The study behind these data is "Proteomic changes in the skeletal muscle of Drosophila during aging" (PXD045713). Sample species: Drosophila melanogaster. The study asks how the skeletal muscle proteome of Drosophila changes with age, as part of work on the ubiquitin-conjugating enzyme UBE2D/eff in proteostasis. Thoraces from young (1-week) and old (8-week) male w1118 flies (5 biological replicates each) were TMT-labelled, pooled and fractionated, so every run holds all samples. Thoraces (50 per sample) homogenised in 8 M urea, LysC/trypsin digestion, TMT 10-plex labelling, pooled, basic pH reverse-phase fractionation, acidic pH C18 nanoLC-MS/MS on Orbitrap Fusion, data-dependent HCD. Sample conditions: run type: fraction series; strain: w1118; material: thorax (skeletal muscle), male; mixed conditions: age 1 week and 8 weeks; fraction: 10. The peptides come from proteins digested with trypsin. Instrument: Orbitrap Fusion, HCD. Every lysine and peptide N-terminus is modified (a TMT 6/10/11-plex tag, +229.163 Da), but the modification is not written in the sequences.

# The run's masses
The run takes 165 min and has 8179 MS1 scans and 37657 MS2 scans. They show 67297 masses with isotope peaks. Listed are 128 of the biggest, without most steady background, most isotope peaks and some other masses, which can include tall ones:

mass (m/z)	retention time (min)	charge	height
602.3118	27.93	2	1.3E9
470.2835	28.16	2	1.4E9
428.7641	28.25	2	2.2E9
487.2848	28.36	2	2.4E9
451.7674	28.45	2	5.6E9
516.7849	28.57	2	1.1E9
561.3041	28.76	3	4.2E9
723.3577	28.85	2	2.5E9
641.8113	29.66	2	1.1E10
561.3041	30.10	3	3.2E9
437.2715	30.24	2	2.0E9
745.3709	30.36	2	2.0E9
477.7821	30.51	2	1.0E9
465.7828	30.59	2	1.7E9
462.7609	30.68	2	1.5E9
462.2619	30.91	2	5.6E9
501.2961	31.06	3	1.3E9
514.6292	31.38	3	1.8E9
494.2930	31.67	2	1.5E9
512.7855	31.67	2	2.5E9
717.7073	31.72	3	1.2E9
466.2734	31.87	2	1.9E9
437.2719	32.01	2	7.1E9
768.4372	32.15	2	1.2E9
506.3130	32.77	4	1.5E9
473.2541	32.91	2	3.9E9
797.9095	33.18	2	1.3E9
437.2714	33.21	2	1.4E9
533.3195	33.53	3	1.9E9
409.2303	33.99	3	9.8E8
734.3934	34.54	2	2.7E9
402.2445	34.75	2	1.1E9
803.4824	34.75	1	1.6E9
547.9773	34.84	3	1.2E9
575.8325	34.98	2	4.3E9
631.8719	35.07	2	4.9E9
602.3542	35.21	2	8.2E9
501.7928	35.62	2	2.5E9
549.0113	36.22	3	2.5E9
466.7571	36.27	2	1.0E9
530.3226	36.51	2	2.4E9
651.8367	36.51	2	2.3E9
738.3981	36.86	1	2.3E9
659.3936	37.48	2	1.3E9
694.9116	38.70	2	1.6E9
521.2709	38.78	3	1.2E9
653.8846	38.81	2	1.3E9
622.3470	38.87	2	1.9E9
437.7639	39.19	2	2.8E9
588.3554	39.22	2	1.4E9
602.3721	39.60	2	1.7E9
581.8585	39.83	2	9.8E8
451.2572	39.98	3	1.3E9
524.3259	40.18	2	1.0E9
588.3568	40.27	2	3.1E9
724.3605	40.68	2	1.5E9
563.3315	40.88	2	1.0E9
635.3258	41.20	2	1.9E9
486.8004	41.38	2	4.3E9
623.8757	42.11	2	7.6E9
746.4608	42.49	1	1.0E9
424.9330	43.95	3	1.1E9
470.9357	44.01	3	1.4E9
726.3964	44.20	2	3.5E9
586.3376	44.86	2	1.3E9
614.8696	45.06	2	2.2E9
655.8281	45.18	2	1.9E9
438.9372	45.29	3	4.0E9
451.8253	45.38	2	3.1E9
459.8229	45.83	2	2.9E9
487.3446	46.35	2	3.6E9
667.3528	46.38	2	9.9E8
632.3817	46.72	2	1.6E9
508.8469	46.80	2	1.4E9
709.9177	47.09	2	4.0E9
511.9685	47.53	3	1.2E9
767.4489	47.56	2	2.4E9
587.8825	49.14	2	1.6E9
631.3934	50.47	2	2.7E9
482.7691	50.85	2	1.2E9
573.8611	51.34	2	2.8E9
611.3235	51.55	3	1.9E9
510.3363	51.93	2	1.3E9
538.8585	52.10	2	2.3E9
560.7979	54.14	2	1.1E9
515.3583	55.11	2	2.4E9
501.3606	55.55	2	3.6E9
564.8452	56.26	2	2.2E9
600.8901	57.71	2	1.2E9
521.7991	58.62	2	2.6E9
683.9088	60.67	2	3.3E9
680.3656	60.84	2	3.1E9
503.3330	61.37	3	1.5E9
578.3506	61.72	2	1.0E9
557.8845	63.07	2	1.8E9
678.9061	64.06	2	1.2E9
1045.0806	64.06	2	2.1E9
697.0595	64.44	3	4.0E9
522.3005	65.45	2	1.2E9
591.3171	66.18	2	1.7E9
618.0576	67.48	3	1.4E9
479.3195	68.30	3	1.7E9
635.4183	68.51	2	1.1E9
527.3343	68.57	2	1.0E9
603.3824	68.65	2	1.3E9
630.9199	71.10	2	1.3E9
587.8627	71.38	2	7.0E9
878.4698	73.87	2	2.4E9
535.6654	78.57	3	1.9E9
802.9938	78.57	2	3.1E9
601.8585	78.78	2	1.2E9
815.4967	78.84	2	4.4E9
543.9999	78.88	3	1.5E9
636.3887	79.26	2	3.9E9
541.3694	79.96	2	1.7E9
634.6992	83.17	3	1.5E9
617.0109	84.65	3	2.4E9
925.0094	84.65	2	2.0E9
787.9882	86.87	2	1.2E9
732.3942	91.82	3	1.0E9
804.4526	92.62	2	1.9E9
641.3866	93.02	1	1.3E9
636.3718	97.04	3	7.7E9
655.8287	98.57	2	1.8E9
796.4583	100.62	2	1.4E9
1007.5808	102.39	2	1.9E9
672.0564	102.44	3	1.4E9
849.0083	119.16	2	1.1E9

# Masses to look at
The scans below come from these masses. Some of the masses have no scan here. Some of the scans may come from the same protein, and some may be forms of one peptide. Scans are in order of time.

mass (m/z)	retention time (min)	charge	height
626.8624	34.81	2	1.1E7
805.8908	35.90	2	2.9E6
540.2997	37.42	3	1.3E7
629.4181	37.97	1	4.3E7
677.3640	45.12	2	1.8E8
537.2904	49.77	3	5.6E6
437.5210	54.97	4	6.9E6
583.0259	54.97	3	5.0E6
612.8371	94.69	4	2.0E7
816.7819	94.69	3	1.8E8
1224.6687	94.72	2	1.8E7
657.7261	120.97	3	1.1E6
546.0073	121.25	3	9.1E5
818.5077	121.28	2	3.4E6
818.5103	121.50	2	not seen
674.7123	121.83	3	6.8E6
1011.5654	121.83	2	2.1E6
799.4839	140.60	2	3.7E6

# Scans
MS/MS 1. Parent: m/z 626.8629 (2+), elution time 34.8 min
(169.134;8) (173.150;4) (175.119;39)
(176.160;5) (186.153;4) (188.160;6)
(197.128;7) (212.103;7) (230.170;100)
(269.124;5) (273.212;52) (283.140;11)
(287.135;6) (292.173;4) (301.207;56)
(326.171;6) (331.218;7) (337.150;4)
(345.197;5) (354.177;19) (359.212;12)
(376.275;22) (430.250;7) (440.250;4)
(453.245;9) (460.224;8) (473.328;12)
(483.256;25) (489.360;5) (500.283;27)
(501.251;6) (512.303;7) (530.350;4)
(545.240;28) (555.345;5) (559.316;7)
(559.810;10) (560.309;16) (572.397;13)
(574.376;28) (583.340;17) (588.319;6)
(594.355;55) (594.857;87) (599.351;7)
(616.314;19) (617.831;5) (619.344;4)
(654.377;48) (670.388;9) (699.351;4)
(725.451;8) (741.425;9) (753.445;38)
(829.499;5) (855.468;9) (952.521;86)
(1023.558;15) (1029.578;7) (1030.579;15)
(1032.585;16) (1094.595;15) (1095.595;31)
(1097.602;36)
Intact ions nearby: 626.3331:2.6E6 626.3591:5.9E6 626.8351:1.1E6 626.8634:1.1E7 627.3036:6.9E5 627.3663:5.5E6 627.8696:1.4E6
ID: APNAAVPVER
Match probability: 99%
Close rivals: nothing close
Source protein: Adenylate kinase 2 (Ak2, Q9U915)
Fragment annotation:
175.119 y1 +R
500.283 y4 +PVE
599.351 y5 +V
670.388 y6 +A
741.425 y7 +A
855.468 y8 +N
952.521 y9 +P
301.207 b1 +A
512.303 b3 +PN
583.340 b4 +A
654.377 b5 +A
753.445 b6 +V
287.135 y2-NH3
483.256 y4-NH3
273.212 a1
555.345 a4
725.451 a6
283.140 int. PNA
326.171 int. PVE
354.177 int. PNAA
453.245 int. PNAAV
230.170 intact tag

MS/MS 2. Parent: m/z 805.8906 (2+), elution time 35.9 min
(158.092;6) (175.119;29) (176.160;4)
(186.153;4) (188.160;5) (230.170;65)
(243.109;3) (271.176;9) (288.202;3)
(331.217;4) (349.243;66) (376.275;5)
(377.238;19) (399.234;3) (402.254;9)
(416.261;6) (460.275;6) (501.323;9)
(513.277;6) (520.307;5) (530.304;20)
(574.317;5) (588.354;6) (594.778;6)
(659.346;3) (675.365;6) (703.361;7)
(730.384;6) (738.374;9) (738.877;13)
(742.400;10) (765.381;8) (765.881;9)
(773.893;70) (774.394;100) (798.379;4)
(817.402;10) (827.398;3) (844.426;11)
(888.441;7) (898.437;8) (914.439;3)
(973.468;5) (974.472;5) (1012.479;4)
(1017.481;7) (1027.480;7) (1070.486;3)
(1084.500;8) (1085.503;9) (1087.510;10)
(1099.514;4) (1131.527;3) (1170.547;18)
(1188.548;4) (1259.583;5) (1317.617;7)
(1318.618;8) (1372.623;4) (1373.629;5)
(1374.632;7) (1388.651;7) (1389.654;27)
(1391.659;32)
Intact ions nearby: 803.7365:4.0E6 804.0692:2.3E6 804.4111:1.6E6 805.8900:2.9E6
ID: FM[Oxidation]NENAENGALR
Match probability: 99%
Close rivals: nothing close
Source protein: a variant or close relative of Fasciclin-1 (Fas1, P10674)
Fragment annotation:
175.119 y1 +R
288.202 y2 +L
416.261 y4 +GA
530.304 y5 +N
659.346 y6 +E
730.384 y7 +A
844.426 y8 +N
973.468 y9 +E
1087.510 y10 +N
377.238 b1 +F
158.092 y1-NH3
271.176 y2-NH3
399.234 y4-NH3
513.277 y5-NH3
827.398 y8-NH3
1070.486 y10-NH3
1170.547 y11-CH4SO
460.275 b2-CH4SO
574.317 b3-CH4SO
703.361 b4-CH4SO
817.402 b5-CH4SO
888.441 b6-CH4SO
1017.481 b7-CH4SO
1131.527 b8-CH4SO
1188.548 b9-CH4SO
1259.583 b10-CH4SO
349.243 a1
773.893 precursor-CH4SO^2
243.109 int. NGA
230.170 intact tag
774.394 precursor-CH4SO^2 iso1
974.472 y9 iso1

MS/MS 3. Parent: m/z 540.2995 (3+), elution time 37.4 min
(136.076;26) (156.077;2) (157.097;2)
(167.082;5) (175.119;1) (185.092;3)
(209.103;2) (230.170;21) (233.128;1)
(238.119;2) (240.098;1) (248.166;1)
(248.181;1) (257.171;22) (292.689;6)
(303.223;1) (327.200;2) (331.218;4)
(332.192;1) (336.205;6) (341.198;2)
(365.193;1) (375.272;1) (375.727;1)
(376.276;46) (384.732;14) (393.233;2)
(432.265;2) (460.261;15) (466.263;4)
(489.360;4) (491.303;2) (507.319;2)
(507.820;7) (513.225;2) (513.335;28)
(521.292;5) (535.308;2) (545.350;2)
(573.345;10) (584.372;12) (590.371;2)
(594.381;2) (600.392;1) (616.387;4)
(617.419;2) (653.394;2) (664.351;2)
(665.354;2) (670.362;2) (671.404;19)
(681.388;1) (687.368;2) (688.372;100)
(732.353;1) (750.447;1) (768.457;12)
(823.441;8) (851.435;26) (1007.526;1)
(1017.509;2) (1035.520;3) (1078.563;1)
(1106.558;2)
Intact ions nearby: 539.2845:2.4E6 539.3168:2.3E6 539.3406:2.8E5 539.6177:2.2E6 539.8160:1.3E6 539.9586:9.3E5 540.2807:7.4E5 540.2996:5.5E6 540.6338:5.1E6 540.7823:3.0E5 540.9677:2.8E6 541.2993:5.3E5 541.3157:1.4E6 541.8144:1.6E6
ID: TELDYPSAHK
Match probability: 99%
Close rivals: nothing close
Source protein: Fasciclin-1 (Fas1, P10674)
Fragment annotation:
376.276 y1 +K
513.335 y2 +H
257.171 y2^2
584.372 y3 +A
292.689 y3^2
671.404 y4 +S
336.205 y4^2
768.457 y5 +P
384.732 y5^2
466.263 y6^2 +Y
331.218 b1 +T
460.261 b2 +E
573.345 b3 +L
688.372 b4 +D
851.435 b5 +Y
1035.520 b7 +PS
1106.558 b8 +A
653.394 y4-H2O
327.200 y4-H2O^2
750.447 y5-H2O
375.727 y5-H2O^2
670.362 b4-H2O
1017.509 b7-H2O
303.223 a1
432.265 a2
545.350 a3
823.441 a5
1007.526 a7
1078.563 a8
157.097 int. PS-CO
167.082 int. PS-H2O
185.092 int. PS
209.103 int. AH
136.076 Imm-Y
230.170 intact tag

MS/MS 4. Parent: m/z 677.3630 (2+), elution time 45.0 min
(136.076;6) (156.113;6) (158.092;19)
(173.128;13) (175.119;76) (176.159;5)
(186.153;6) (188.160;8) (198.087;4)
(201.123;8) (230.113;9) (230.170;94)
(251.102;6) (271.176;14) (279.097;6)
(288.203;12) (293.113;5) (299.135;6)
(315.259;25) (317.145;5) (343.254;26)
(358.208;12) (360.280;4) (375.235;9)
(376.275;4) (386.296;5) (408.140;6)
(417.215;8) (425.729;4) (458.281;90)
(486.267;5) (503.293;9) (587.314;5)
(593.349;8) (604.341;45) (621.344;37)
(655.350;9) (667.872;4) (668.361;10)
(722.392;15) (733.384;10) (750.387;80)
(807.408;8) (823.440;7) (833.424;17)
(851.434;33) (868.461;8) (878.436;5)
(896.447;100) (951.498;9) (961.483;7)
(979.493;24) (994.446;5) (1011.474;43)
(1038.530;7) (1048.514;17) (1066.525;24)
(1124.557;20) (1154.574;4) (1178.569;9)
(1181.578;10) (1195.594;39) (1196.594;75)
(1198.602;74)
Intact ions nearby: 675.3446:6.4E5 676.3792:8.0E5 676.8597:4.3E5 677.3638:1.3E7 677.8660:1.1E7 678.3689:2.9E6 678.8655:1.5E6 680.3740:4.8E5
ID: LDYETQSLR
Match probability: 99%
Close rivals: nothing close
Source protein: Laminin subunit beta-1 (LanB1, P11046)
Fragment annotation:
175.119 y1 +R
288.203 y2 +L
375.235 y3 +S
503.293 y4 +Q
604.341 y5 +T
733.384 y6 +E
896.447 y7 +Y
1011.474 y8 +D
343.254 b1 +L
458.281 b2 +D
621.344 b3 +Y
750.387 b4 +E
851.434 b5 +T
979.493 b6 +Q
1066.525 b7 +S
158.092 y1-NH3
271.176 y2-NH3
358.208 y3-NH3
486.267 y4-NH3
587.314 y5-NH3
878.436 y7-H2O
994.446 y8-NH3
833.424 b5-H2O
961.483 b6-H2O
1048.514 b7-H2O
315.259 a1
593.349 a3
722.392 a4
823.440 a5
951.498 a6
1038.530 a7
668.361 precursor-H2O^2
173.128 int. SL-CO
201.123 int. SL
230.113 int. TQ
251.102 int. DY-CO
279.097 int. DY
293.113 int. YE
299.135 int. TQS-H2O
317.145 int. TQS
408.140 int. DYE
136.076 Imm-Y
230.170 intact tag

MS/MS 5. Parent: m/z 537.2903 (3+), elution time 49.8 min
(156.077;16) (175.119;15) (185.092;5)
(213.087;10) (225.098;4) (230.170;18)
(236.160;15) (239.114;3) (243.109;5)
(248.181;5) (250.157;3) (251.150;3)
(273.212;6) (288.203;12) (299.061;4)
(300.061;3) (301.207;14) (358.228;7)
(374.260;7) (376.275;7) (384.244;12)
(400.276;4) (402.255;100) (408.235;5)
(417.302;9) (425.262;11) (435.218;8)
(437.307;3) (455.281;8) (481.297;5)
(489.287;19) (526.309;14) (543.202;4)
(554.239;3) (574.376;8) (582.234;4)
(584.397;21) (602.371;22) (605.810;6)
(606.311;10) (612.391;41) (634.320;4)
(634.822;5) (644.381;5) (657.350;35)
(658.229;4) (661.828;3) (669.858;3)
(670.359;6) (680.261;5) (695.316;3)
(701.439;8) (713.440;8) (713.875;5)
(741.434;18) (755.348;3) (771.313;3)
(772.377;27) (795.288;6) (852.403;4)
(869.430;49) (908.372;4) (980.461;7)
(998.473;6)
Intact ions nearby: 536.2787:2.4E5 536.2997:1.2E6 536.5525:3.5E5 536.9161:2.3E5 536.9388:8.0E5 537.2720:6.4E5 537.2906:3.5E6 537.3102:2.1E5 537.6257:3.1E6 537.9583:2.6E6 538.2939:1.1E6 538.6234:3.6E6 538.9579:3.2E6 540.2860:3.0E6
ID: ATPIEPDMTHLR
Match probability: 99%
Close rivals: nothing close
Source protein: Peptide transporter family 1 (yin, P91679)
Fragment annotation:
175.119 y1 +R
288.203 y2 +L
425.262 y3 +H
526.309 y4 +T
657.350 y5 +M
772.377 y6 +D
869.430 y7 +P
435.218 y7^2
998.473 y8 +E
301.207 b1 +A
402.255 b2 +T
612.391 b4 +PI
741.434 b5 +E
661.828 b10^2
408.235 y3-NH3
755.348 y6-NH3
852.403 y7-NH3
980.461 y8-H2O
384.244 b2-H2O
481.297 b3-H2O
273.212 a1
374.260 a2
584.397 a4
713.440 a5
185.092 int. PD-CO
213.087 int. PD
239.114 int. TH
251.150 int. HL
582.234 int. PDMTH
695.316 int. PDMTHL
230.170 intact tag

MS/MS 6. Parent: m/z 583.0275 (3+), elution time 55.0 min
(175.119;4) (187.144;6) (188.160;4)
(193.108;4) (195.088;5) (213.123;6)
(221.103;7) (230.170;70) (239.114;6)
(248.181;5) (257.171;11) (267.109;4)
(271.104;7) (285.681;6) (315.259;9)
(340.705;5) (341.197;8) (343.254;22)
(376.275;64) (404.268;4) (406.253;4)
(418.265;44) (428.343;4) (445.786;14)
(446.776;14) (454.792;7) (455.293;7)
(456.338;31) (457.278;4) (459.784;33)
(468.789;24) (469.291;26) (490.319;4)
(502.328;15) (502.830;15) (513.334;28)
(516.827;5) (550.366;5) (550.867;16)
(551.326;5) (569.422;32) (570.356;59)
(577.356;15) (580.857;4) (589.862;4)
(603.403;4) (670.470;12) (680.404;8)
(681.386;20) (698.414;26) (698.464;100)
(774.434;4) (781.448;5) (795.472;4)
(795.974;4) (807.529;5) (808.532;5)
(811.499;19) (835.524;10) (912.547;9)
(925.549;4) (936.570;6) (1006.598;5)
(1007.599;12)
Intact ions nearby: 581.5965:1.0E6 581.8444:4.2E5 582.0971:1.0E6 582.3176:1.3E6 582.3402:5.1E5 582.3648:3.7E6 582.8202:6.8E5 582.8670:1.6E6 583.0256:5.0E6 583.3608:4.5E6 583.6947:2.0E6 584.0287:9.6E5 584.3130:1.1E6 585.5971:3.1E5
ID: LILEHTLQGHK
Match probability: 99%
Close rivals: nothing close
Source protein: Probable cytosolic iron-sulfur protein assembly protein Ciao1 (Ciao1, Q7K1Y4)
Fragment annotation:
376.275 y1 +K
513.334 y2 +H
257.171 y2^2
570.356 y3 +G
285.681 y3^2
698.414 y4 +Q
811.499 y5 +L
406.253 y5^2
912.547 y6 +T
343.254 b1 +L
456.338 b2 +I
569.422 b3 +L
698.464 b4 +E
835.524 b5 +H
418.265 b5^2
936.570 b6 +T
468.789 b6^2
680.404 y4-H2O
681.386 y4-NH3
341.197 y4-NH3^2
459.784 b6-H2O^2
315.259 a1
428.343 a2
670.470 a4
807.529 a5
195.088 int. GH
221.103 int. HT-H2O
239.114 int. HT
267.109 int. EH
230.170 intact tag
469.291 b6^2 iso1

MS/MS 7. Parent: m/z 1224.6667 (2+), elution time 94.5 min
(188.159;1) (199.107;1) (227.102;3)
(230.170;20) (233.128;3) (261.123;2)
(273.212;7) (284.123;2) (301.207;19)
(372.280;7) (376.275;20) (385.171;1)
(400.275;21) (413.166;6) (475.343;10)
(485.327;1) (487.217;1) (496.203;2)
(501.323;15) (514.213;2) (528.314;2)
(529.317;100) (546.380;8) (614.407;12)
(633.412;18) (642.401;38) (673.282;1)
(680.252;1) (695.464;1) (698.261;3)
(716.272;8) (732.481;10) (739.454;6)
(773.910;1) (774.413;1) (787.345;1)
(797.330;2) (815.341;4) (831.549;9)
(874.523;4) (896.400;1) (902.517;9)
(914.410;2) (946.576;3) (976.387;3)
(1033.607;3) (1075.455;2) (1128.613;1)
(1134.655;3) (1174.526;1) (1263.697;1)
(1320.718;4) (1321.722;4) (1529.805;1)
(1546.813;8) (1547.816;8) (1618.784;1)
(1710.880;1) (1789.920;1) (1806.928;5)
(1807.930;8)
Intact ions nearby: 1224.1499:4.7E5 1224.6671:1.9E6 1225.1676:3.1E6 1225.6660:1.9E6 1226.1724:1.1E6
ID: AVEIPYPEGETSDVVSAVK
Match probability: 99%
Close rivals: nothing close
Source protein: Putative hydroxypyruvate isomerase (Gip, P36951)
Fragment annotation:
376.275 y1 +K
475.343 y2 +V
546.380 y3 +A
633.412 y4 +S
732.481 y5 +V
831.549 y6 +V
946.576 y7 +D
1033.607 y8 +S
1134.655 y9 +T
1263.697 y10 +E
1320.718 y11 +G
1546.813 y13 +PE
773.910 y13^2
1806.928 y15 +PY
301.207 b1 +A
400.275 b2 +V
529.317 b3 +E
642.401 b4 +I
739.454 b5 +P
902.517 b6 +Y
1128.613 b8 +PE
273.212 a1
372.280 a2
501.323 a3
614.407 a4
874.523 a6
199.107 int. PE-CO
227.102 int. PE
233.128 int. PY-CO
261.123 int. PY
284.123 int. PEG
413.166 int. PEGE
487.217 int. PYPE
514.213 int. PEGET
673.282 int. PYPEGE
230.170 intact tag
774.413 y13^2 iso1
1321.722 y11 iso1
1547.816 y13 iso1
1807.930 y15 iso1

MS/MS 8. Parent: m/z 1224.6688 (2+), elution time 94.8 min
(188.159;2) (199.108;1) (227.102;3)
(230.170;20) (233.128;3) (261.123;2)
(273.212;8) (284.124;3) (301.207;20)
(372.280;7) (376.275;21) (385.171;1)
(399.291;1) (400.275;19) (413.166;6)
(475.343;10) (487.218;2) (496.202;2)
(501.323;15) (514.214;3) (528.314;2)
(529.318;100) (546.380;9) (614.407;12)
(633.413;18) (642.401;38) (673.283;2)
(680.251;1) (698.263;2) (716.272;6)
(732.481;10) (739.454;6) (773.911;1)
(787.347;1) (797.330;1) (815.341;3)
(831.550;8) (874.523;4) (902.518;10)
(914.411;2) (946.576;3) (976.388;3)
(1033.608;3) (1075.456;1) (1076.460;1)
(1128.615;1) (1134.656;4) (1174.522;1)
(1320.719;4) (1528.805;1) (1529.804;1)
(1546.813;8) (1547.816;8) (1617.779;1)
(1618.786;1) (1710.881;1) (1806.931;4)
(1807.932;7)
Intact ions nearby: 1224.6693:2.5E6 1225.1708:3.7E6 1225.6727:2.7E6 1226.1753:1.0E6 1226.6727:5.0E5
Same precursor as scan 7 and at about the same time. Recurring here: that scan's y6, y7, y8, y9, y11, y13, y13^2 and y15.
ID: AVEIPYPEGETSDVVSAVK
Match probability: 99%
Close rivals: nothing close
Source protein: Putative hydroxypyruvate isomerase (Gip, P36951)
Fragment annotation:
376.275 y1 +K
475.343 y2 +V
546.380 y3 +A
633.413 y4 +S
732.481 y5 +V
831.550 y6 +V
946.576 y7 +D
1033.608 y8 +S
1134.656 y9 +T
1320.719 y11 +GE
1546.813 y13 +PE
773.911 y13^2
1806.931 y15 +PY
301.207 b1 +A
400.275 b2 +V
529.318 b3 +E
642.401 b4 +I
739.454 b5 +P
902.518 b6 +Y
1128.615 b8 +PE
1617.779 b13
1528.805 y13-H2O
273.212 a1
372.280 a2
501.323 a3
614.407 a4
874.523 a6
199.108 int. PE-CO
227.102 int. PE
233.128 int. PY-CO
261.123 int. PY
284.124 int. PEG
413.166 int. PEGE
487.218 int. PYPE
514.214 int. PEGET
673.283 int. PYPEGE
230.170 intact tag
1529.804 y13-H2O iso1
1547.816 y13 iso1
1618.786 b13 iso1
1807.932 y15 iso1

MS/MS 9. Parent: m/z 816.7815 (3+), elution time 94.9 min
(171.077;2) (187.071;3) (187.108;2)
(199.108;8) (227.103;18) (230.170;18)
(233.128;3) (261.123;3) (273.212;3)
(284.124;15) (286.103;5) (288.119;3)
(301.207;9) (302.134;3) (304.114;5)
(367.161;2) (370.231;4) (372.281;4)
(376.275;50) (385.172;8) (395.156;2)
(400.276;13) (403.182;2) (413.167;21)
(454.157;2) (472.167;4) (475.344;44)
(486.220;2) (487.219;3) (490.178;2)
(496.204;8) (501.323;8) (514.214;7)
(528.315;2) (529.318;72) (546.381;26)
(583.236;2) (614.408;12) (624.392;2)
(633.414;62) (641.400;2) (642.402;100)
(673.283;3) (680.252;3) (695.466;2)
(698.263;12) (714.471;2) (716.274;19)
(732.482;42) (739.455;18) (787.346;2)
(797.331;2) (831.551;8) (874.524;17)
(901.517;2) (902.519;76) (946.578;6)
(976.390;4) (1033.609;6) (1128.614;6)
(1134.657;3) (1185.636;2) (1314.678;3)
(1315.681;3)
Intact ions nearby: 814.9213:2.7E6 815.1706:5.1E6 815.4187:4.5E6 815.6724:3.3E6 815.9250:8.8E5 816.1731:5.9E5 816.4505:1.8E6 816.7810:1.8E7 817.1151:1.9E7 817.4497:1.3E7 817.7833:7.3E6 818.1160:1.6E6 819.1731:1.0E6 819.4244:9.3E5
Same neutral mass as scan 8, at another charge and at about the same time. Recurring here: scan 8's y2, y3, y4, y5, y6, y7, y8 and y9.
ID: AVEIPYPEGETSDVVSAVK
Match probability: 99%
Close rivals: nothing close
Source protein: Putative hydroxypyruvate isomerase (Gip, P36951)
Fragment annotation:
376.275 y1 +K
475.344 y2 +V
546.381 y3 +A
633.414 y4 +S
732.482 y5 +V
831.551 y6 +V
946.578 y7 +D
1033.609 y8 +S
1134.657 y9 +T
301.207 b1 +A
400.276 b2 +V
529.318 b3 +E
642.402 b4 +I
739.455 b5 +P
902.519 b6 +Y
1128.614 b8 +PE
1185.636 b9 +G
1314.678 b10 +E
714.471 y5-H2O
624.392 b4-H2O
273.212 a1
372.281 a2
501.323 a3
614.408 a4
874.524 a6
187.071 int. EG
187.108 int. VS
199.108 int. PE-CO
227.103 int. PE
233.128 int. PY-CO
261.123 int. PY
284.124 int. PEG
286.103 int. TSD-H2O
288.119 int. GET
302.134 int. SDV
304.114 int. TSD
403.182 int. TSDV
413.167 int. PEGE
487.219 int. PYPE
514.214 int. PEGET
673.283 int. PYPEGE
230.170 intact tag
1315.681 b10 iso1

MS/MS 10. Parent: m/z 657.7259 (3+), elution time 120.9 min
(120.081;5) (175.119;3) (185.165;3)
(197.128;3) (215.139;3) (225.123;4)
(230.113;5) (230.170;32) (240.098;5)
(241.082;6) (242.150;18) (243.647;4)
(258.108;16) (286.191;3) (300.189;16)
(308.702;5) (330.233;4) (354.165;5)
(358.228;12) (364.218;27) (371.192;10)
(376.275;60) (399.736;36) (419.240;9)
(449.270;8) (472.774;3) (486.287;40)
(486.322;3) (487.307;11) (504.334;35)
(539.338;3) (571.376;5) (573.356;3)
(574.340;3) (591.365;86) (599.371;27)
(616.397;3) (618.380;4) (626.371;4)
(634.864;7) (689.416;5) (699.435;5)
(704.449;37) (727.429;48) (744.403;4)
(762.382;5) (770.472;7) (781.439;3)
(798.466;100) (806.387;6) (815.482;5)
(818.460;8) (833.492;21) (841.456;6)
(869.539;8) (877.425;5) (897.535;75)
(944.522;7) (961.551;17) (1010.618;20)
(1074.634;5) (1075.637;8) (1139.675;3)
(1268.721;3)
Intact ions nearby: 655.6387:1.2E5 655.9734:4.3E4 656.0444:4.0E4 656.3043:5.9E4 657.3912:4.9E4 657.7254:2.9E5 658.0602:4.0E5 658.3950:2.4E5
ID: QQLQAVIQELSQK
Match probability: 99%
Close rivals: nothing close
Source protein: LD07624p (Dmel\CG10927, Q7K157)
Fragment annotation:
376.275 y1 +K
504.334 y2 +Q
591.365 y3 +S
704.449 y4 +L
833.492 y5 +E
961.551 y6 +Q
1074.634 y7 +I
358.228 b1 +Q
486.287 b2 +Q
599.371 b3 +L
727.429 b4 +Q
798.466 b5 +A
897.535 b6 +V
1010.618 b7 +I
486.322 y2-H2O
487.307 y2-NH3
573.356 y3-H2O
574.340 y3-NH3
815.482 y5-H2O
944.522 y6-NH3
781.439 b5-NH3
330.233 a1
571.376 a3
699.435 a4
770.472 a5
869.539 a6
230.113 int. QE-CO
240.098 int. QE-H2O
242.150 int. QL
258.108 int. QE
371.192 int. IQE
230.170 intact tag

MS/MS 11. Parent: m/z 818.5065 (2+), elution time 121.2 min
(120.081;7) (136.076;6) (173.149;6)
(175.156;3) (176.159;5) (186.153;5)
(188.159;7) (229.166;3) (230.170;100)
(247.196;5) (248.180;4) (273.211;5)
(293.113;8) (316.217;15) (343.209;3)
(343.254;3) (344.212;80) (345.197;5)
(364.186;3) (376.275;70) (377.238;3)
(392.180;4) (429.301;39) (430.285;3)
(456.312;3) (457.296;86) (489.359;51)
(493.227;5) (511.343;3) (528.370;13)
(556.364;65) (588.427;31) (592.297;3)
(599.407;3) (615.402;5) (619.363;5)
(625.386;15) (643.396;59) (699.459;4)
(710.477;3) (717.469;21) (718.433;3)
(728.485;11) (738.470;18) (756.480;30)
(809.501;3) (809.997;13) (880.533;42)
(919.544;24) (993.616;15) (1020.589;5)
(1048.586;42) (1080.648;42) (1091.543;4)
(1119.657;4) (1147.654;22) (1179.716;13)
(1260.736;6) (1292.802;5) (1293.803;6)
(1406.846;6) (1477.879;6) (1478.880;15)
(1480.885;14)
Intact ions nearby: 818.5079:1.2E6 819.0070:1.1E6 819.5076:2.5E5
ID: NLVSIYEVLK
Match probability: 99%
Close rivals: nothing close
Source protein: GH07340p (Dmel\CG7556, Q9VWL4)
Fragment annotation:
376.275 y1 +K
489.359 y2 +L
588.427 y3 +V
717.469 y4 +E
880.533 y5 +Y
993.616 y6 +I
1080.648 y7 +S
1179.716 y8 +V
1292.802 y9 +L
344.212 b1 +N
457.296 b2 +L
556.364 b3 +V
643.396 b4 +S
756.480 b5 +I
919.544 b6 +Y
1048.586 b7 +E
1147.654 b8 +V
1260.736 b9 +L
699.459 y4-H2O
625.386 b4-H2O
738.470 b5-H2O
316.217 a1
429.301 a2
528.370 a3
615.402 a4
728.485 a5
1020.589 a7
1119.657 a8
809.501 precursor-H2O^2
809.997 precursor-NH3^2
293.113 int. YE
364.186 int. SIY
392.180 int. YEV
493.227 int. SIYE
136.076 Imm-Y
230.170 intact tag
1293.803 y9 iso1

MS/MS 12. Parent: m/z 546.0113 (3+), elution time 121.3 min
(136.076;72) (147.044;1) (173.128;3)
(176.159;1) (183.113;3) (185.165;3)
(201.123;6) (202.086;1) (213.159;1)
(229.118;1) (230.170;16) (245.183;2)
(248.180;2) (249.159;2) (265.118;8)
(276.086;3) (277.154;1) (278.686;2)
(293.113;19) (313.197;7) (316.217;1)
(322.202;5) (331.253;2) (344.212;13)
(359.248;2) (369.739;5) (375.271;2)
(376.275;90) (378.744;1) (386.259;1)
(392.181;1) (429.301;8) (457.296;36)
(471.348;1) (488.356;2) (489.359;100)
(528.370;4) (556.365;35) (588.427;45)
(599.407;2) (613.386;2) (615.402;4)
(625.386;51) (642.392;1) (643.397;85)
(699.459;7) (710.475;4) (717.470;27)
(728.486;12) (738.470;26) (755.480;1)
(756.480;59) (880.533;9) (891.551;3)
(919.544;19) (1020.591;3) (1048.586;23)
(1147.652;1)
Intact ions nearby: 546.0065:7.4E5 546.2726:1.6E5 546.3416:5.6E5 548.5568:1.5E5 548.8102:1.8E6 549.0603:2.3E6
Same neutral mass as scan 11, at another charge and at about the same time. Shared peaks include that scan's b6, b7, b8, y1, y2, y3, y4 and y5.
ID: NLVSIYEVLK
Match probability: 90%
Close rivals: nothing close
Source protein: GH07340p (Dmel\CG7556, Q9VWL4)
Fragment annotation:
376.275 y1 +K
489.359 y2 +L
245.183 y2^2
588.427 y3 +V
717.470 y4 +E
880.533 y5 +Y
344.212 b1 +N
457.296 b2 +L
556.365 b3 +V
643.397 b4 +S
756.480 b5 +I
919.544 b6 +Y
1048.586 b7 +E
1147.652 b8 +V
359.248 y1-NH3
471.348 y2-H2O
699.459 y4-H2O
625.386 b4-H2O
738.470 b5-H2O
316.217 a1
429.301 a2
528.370 a3
615.402 a4
728.486 a5
891.551 a6
1020.591 a7
173.128 int. SI-CO
183.113 int. SI-H2O
185.165 int. LV-CO
201.123 int. SI
213.159 int. LV
229.118 int. EV
249.159 int. IY-CO
265.118 int. YE-CO
277.154 int. IY
293.113 int. YE
392.181 int. YEV
136.076 Imm-Y
230.170 intact tag

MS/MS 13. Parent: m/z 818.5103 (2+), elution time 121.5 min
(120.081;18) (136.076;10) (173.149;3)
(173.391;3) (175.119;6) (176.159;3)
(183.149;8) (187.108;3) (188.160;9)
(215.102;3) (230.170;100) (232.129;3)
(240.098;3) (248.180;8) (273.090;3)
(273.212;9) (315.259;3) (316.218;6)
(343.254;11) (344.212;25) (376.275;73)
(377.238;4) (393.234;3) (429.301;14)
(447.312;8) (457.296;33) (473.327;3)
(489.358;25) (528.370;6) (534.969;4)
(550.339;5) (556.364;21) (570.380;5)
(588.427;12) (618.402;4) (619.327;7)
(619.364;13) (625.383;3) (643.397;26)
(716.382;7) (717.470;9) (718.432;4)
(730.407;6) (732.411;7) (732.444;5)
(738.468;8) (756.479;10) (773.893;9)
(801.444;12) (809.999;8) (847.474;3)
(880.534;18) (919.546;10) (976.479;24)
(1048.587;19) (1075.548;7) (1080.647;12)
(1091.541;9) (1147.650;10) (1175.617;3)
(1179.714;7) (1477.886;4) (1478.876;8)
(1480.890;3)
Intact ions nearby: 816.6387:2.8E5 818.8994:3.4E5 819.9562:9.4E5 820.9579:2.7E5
Same neutral mass as scan 12, at another charge and at about the same time. Recurring here: that scan's b6, b7, b8, y1, y2, y3, y4 and y5.
ID: NLVSIYEVLK
Match probability: 99%
Close rivals: nothing close
Source protein: GH07340p (Dmel\CG7556, Q9VWL4)
Fragment annotation:
376.275 y1 +K
489.358 y2 +L
588.427 y3 +V
717.470 y4 +E
880.534 y5 +Y
1080.647 y7 +SI
1179.714 y8 +V
344.212 b1 +N
457.296 b2 +L
556.364 b3 +V
643.397 b4 +S
756.479 b5 +I
919.546 b6 +Y
1048.587 b7 +E
1147.650 b8 +V
625.383 b4-H2O
738.468 b5-H2O
316.218 a1
429.301 a2
528.370 a3
809.999 precursor-NH3^2
187.108 int. VS
136.076 Imm-Y
230.170 intact tag

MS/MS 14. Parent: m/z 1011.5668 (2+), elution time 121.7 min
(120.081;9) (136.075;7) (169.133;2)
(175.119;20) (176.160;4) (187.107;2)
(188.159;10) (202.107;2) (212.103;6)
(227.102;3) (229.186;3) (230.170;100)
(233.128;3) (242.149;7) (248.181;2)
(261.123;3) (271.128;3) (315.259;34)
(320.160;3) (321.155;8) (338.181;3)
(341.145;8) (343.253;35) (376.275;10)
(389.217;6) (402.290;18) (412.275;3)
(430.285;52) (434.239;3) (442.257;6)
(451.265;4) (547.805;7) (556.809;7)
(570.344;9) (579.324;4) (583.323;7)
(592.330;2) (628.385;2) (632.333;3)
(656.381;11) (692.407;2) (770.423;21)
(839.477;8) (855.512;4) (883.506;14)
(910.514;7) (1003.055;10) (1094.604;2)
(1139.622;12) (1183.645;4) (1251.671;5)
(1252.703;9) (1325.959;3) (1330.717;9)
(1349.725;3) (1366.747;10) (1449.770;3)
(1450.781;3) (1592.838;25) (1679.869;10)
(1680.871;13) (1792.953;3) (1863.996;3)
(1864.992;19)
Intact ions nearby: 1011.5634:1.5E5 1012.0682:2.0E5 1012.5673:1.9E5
ID: LSPENLQTAFIQIYR
Match probability: 99%
Close rivals: nothing close
Source protein: LD44814p (CG11980, Q8MQQ5)
Fragment annotation:
175.119 y1 +R
338.181 y2 +Y
451.265 y3 +I
579.324 y4 +Q
692.407 y5 +I
839.477 y6 +F
910.514 y7 +A
1139.622 y9 +QT
1252.703 y10 +L
1366.747 y11 +N
1592.838 y13 +PE
1679.869 y14 +S
343.253 b1 +L
430.285 b2 +S
656.381 b4 +PE
770.423 b5 +N
883.506 b6 +L
1183.645 b9 +QTA
1330.717 b10 +F
321.155 y2-NH3
434.239 y3-NH3
1349.725 y11-NH3
412.275 b2-H2O
1094.604 b8-H2O
315.259 a1
402.290 a2
628.385 a4
855.512 a6
1003.055 precursor-NH3^2
227.102 int. PE
242.149 int. LQ
320.160 int. TAF
341.145 int. PEN
389.217 int. FIQ
120.081 Imm-F
136.075 Imm-Y
230.170 intact tag
1680.871 y14 iso1

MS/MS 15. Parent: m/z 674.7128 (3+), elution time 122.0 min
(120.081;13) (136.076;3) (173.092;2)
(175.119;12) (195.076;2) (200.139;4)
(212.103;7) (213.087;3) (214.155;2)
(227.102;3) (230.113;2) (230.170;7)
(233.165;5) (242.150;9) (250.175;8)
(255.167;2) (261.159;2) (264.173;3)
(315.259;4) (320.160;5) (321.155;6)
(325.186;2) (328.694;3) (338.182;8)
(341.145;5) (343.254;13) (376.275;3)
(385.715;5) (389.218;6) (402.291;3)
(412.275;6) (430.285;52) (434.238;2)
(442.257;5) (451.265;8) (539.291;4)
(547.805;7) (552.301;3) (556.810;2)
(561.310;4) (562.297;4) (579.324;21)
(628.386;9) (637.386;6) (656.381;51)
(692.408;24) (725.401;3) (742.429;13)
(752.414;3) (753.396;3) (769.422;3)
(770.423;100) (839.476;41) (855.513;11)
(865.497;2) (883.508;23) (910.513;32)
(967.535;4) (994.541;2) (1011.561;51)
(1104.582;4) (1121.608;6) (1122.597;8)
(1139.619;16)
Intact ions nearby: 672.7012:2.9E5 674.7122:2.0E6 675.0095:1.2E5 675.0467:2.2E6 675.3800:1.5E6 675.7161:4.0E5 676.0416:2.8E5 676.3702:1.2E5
The same neutral mass as scan 14, at another charge and at about the same time. The peaks in common include that scan's y1, y2, y3, y4, y5, y6, y7 and y9.
ID: LSPENLQTAFIQIYR
Match probability: 99%
Close rivals: nothing close
Source protein: LD44814p (CG11980, Q8MQQ5)
Fragment annotation:
175.119 y1 +R
338.182 y2 +Y
451.265 y3 +I
579.324 y4 +Q
692.408 y5 +I
839.476 y6 +F
910.513 y7 +A
1139.619 y9 +QT
343.254 b1 +L
430.285 b2 +S
656.381 b4 +PE
770.423 b5 +N
883.508 b6 +L
1011.561 b7 +Q
321.155 y2-NH3
434.238 y3-NH3
562.297 y4-NH3
1121.608 y9-H2O
1122.597 y9-NH3
561.310 y9-H2O^2
412.275 b2-H2O
752.414 b5-H2O
753.396 b5-NH3
865.497 b6-H2O
994.541 b7-NH3
315.259 a1
402.291 a2
628.386 a4
742.429 a5
855.513 a6
173.092 int. TA
212.103 int. QT-H2O
214.155 int. LQ-CO
227.102 int. PE
230.113 int. QT
233.165 int. FI-CO
242.150 int. LQ
261.159 int. FI
320.160 int. TAF
341.145 int. PEN
389.218 int. FIQ
120.081 Imm-F
136.076 Imm-Y
230.170 intact tag

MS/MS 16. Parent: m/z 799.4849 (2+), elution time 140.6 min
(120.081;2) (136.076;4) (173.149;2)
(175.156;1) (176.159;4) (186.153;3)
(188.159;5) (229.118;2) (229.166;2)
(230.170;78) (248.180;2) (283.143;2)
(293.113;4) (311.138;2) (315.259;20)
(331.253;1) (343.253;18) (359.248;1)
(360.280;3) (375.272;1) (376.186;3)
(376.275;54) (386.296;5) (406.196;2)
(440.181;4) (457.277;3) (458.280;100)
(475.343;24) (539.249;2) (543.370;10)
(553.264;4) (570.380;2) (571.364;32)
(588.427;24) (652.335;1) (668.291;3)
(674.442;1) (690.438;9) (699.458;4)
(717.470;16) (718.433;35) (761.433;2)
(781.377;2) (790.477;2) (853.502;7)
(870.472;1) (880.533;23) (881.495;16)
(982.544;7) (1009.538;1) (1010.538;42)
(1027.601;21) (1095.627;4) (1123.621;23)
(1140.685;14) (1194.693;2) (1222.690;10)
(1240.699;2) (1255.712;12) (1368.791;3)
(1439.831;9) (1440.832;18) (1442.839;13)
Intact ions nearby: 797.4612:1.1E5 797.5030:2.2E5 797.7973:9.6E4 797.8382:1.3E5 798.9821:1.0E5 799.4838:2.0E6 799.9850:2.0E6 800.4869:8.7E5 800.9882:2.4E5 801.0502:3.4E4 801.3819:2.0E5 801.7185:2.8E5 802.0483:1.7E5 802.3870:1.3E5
ID: IDIFYELVK
Match probability: 99%
Close rivals: nothing close
Source protein: Eukaryotic translation initiation factor 5 (eIF5, Q9VXK6)
Fragment annotation:
376.275 y1 +K
475.343 y2 +V
588.427 y3 +L
717.470 y4 +E
880.533 y5 +Y
1027.601 y6 +F
1140.685 y7 +I
1255.712 y8 +D
343.253 b1 +I
458.280 b2 +D
571.364 b3 +I
718.433 b4 +F
881.495 b5 +Y
1010.538 b6 +E
1123.621 b7 +L
1222.690 b8 +V
359.248 y1-NH3
699.458 y4-H2O
315.259 a1
543.370 a3
690.438 a4
853.502 a5
982.544 a6
1095.627 a7
1194.693 a8
790.477 precursor-H2O^2
229.118 int. DI
283.143 int. FY-CO
293.113 int. YE
311.138 int. FY
376.186 int. DIF
406.196 int. YEL
440.181 int. FYE
539.249 int. DIFY
553.264 int. IFYE
120.081 Imm-F
136.076 Imm-Y
230.170 intact tag

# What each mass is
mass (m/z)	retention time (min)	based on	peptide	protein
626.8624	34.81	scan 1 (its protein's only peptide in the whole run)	APNAAVPVER	Ak2 (rests on one peptide)
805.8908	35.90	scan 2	FM[Oxidation]NENAENGALR	a variant or close relative of Fas1
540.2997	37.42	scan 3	TELDYPSAHK	Fas1
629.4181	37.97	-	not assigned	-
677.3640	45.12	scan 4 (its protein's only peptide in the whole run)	LDYETQSLR	LanB1 (rests on one peptide)
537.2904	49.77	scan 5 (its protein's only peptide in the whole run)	ATPIEPDMTHLR	yin (rests on one peptide)
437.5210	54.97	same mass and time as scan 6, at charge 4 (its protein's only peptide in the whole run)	LILEHTLQGHK	Ciao1 (rests on one peptide)
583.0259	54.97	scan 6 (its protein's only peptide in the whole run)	LILEHTLQGHK	Ciao1 (rests on one peptide)
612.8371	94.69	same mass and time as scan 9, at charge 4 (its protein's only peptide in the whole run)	AVEIPYPEGETSDVVSAVK	Gip (rests on one peptide)
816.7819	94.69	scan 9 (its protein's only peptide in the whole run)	AVEIPYPEGETSDVVSAVK	Gip (rests on one peptide)
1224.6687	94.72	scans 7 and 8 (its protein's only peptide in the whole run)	AVEIPYPEGETSDVVSAVK	Gip (rests on one peptide)
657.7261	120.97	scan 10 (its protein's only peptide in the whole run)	QQLQAVIQELSQK	LD07624p (Q7K157) (rests on one peptide)
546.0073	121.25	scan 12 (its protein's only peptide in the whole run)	NLVSIYEVLK	GH07340p (Q9VWL4) (rests on one peptide)
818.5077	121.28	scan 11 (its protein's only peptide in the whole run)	NLVSIYEVLK	GH07340p (Q9VWL4) (rests on one peptide)
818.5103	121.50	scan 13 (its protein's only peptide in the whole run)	NLVSIYEVLK	GH07340p (Q9VWL4) (rests on one peptide)
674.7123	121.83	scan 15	LSPENLQTAFIQIYR	LD44814p (Q8MQQ5)
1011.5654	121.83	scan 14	LSPENLQTAFIQIYR	LD44814p (Q8MQQ5)
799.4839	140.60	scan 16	IDIFYELVK	eIF5

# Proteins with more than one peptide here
- Scans 2 and 3: 2 peptides of Fasciclin-1 (Fas1, P10674) or of its close relatives.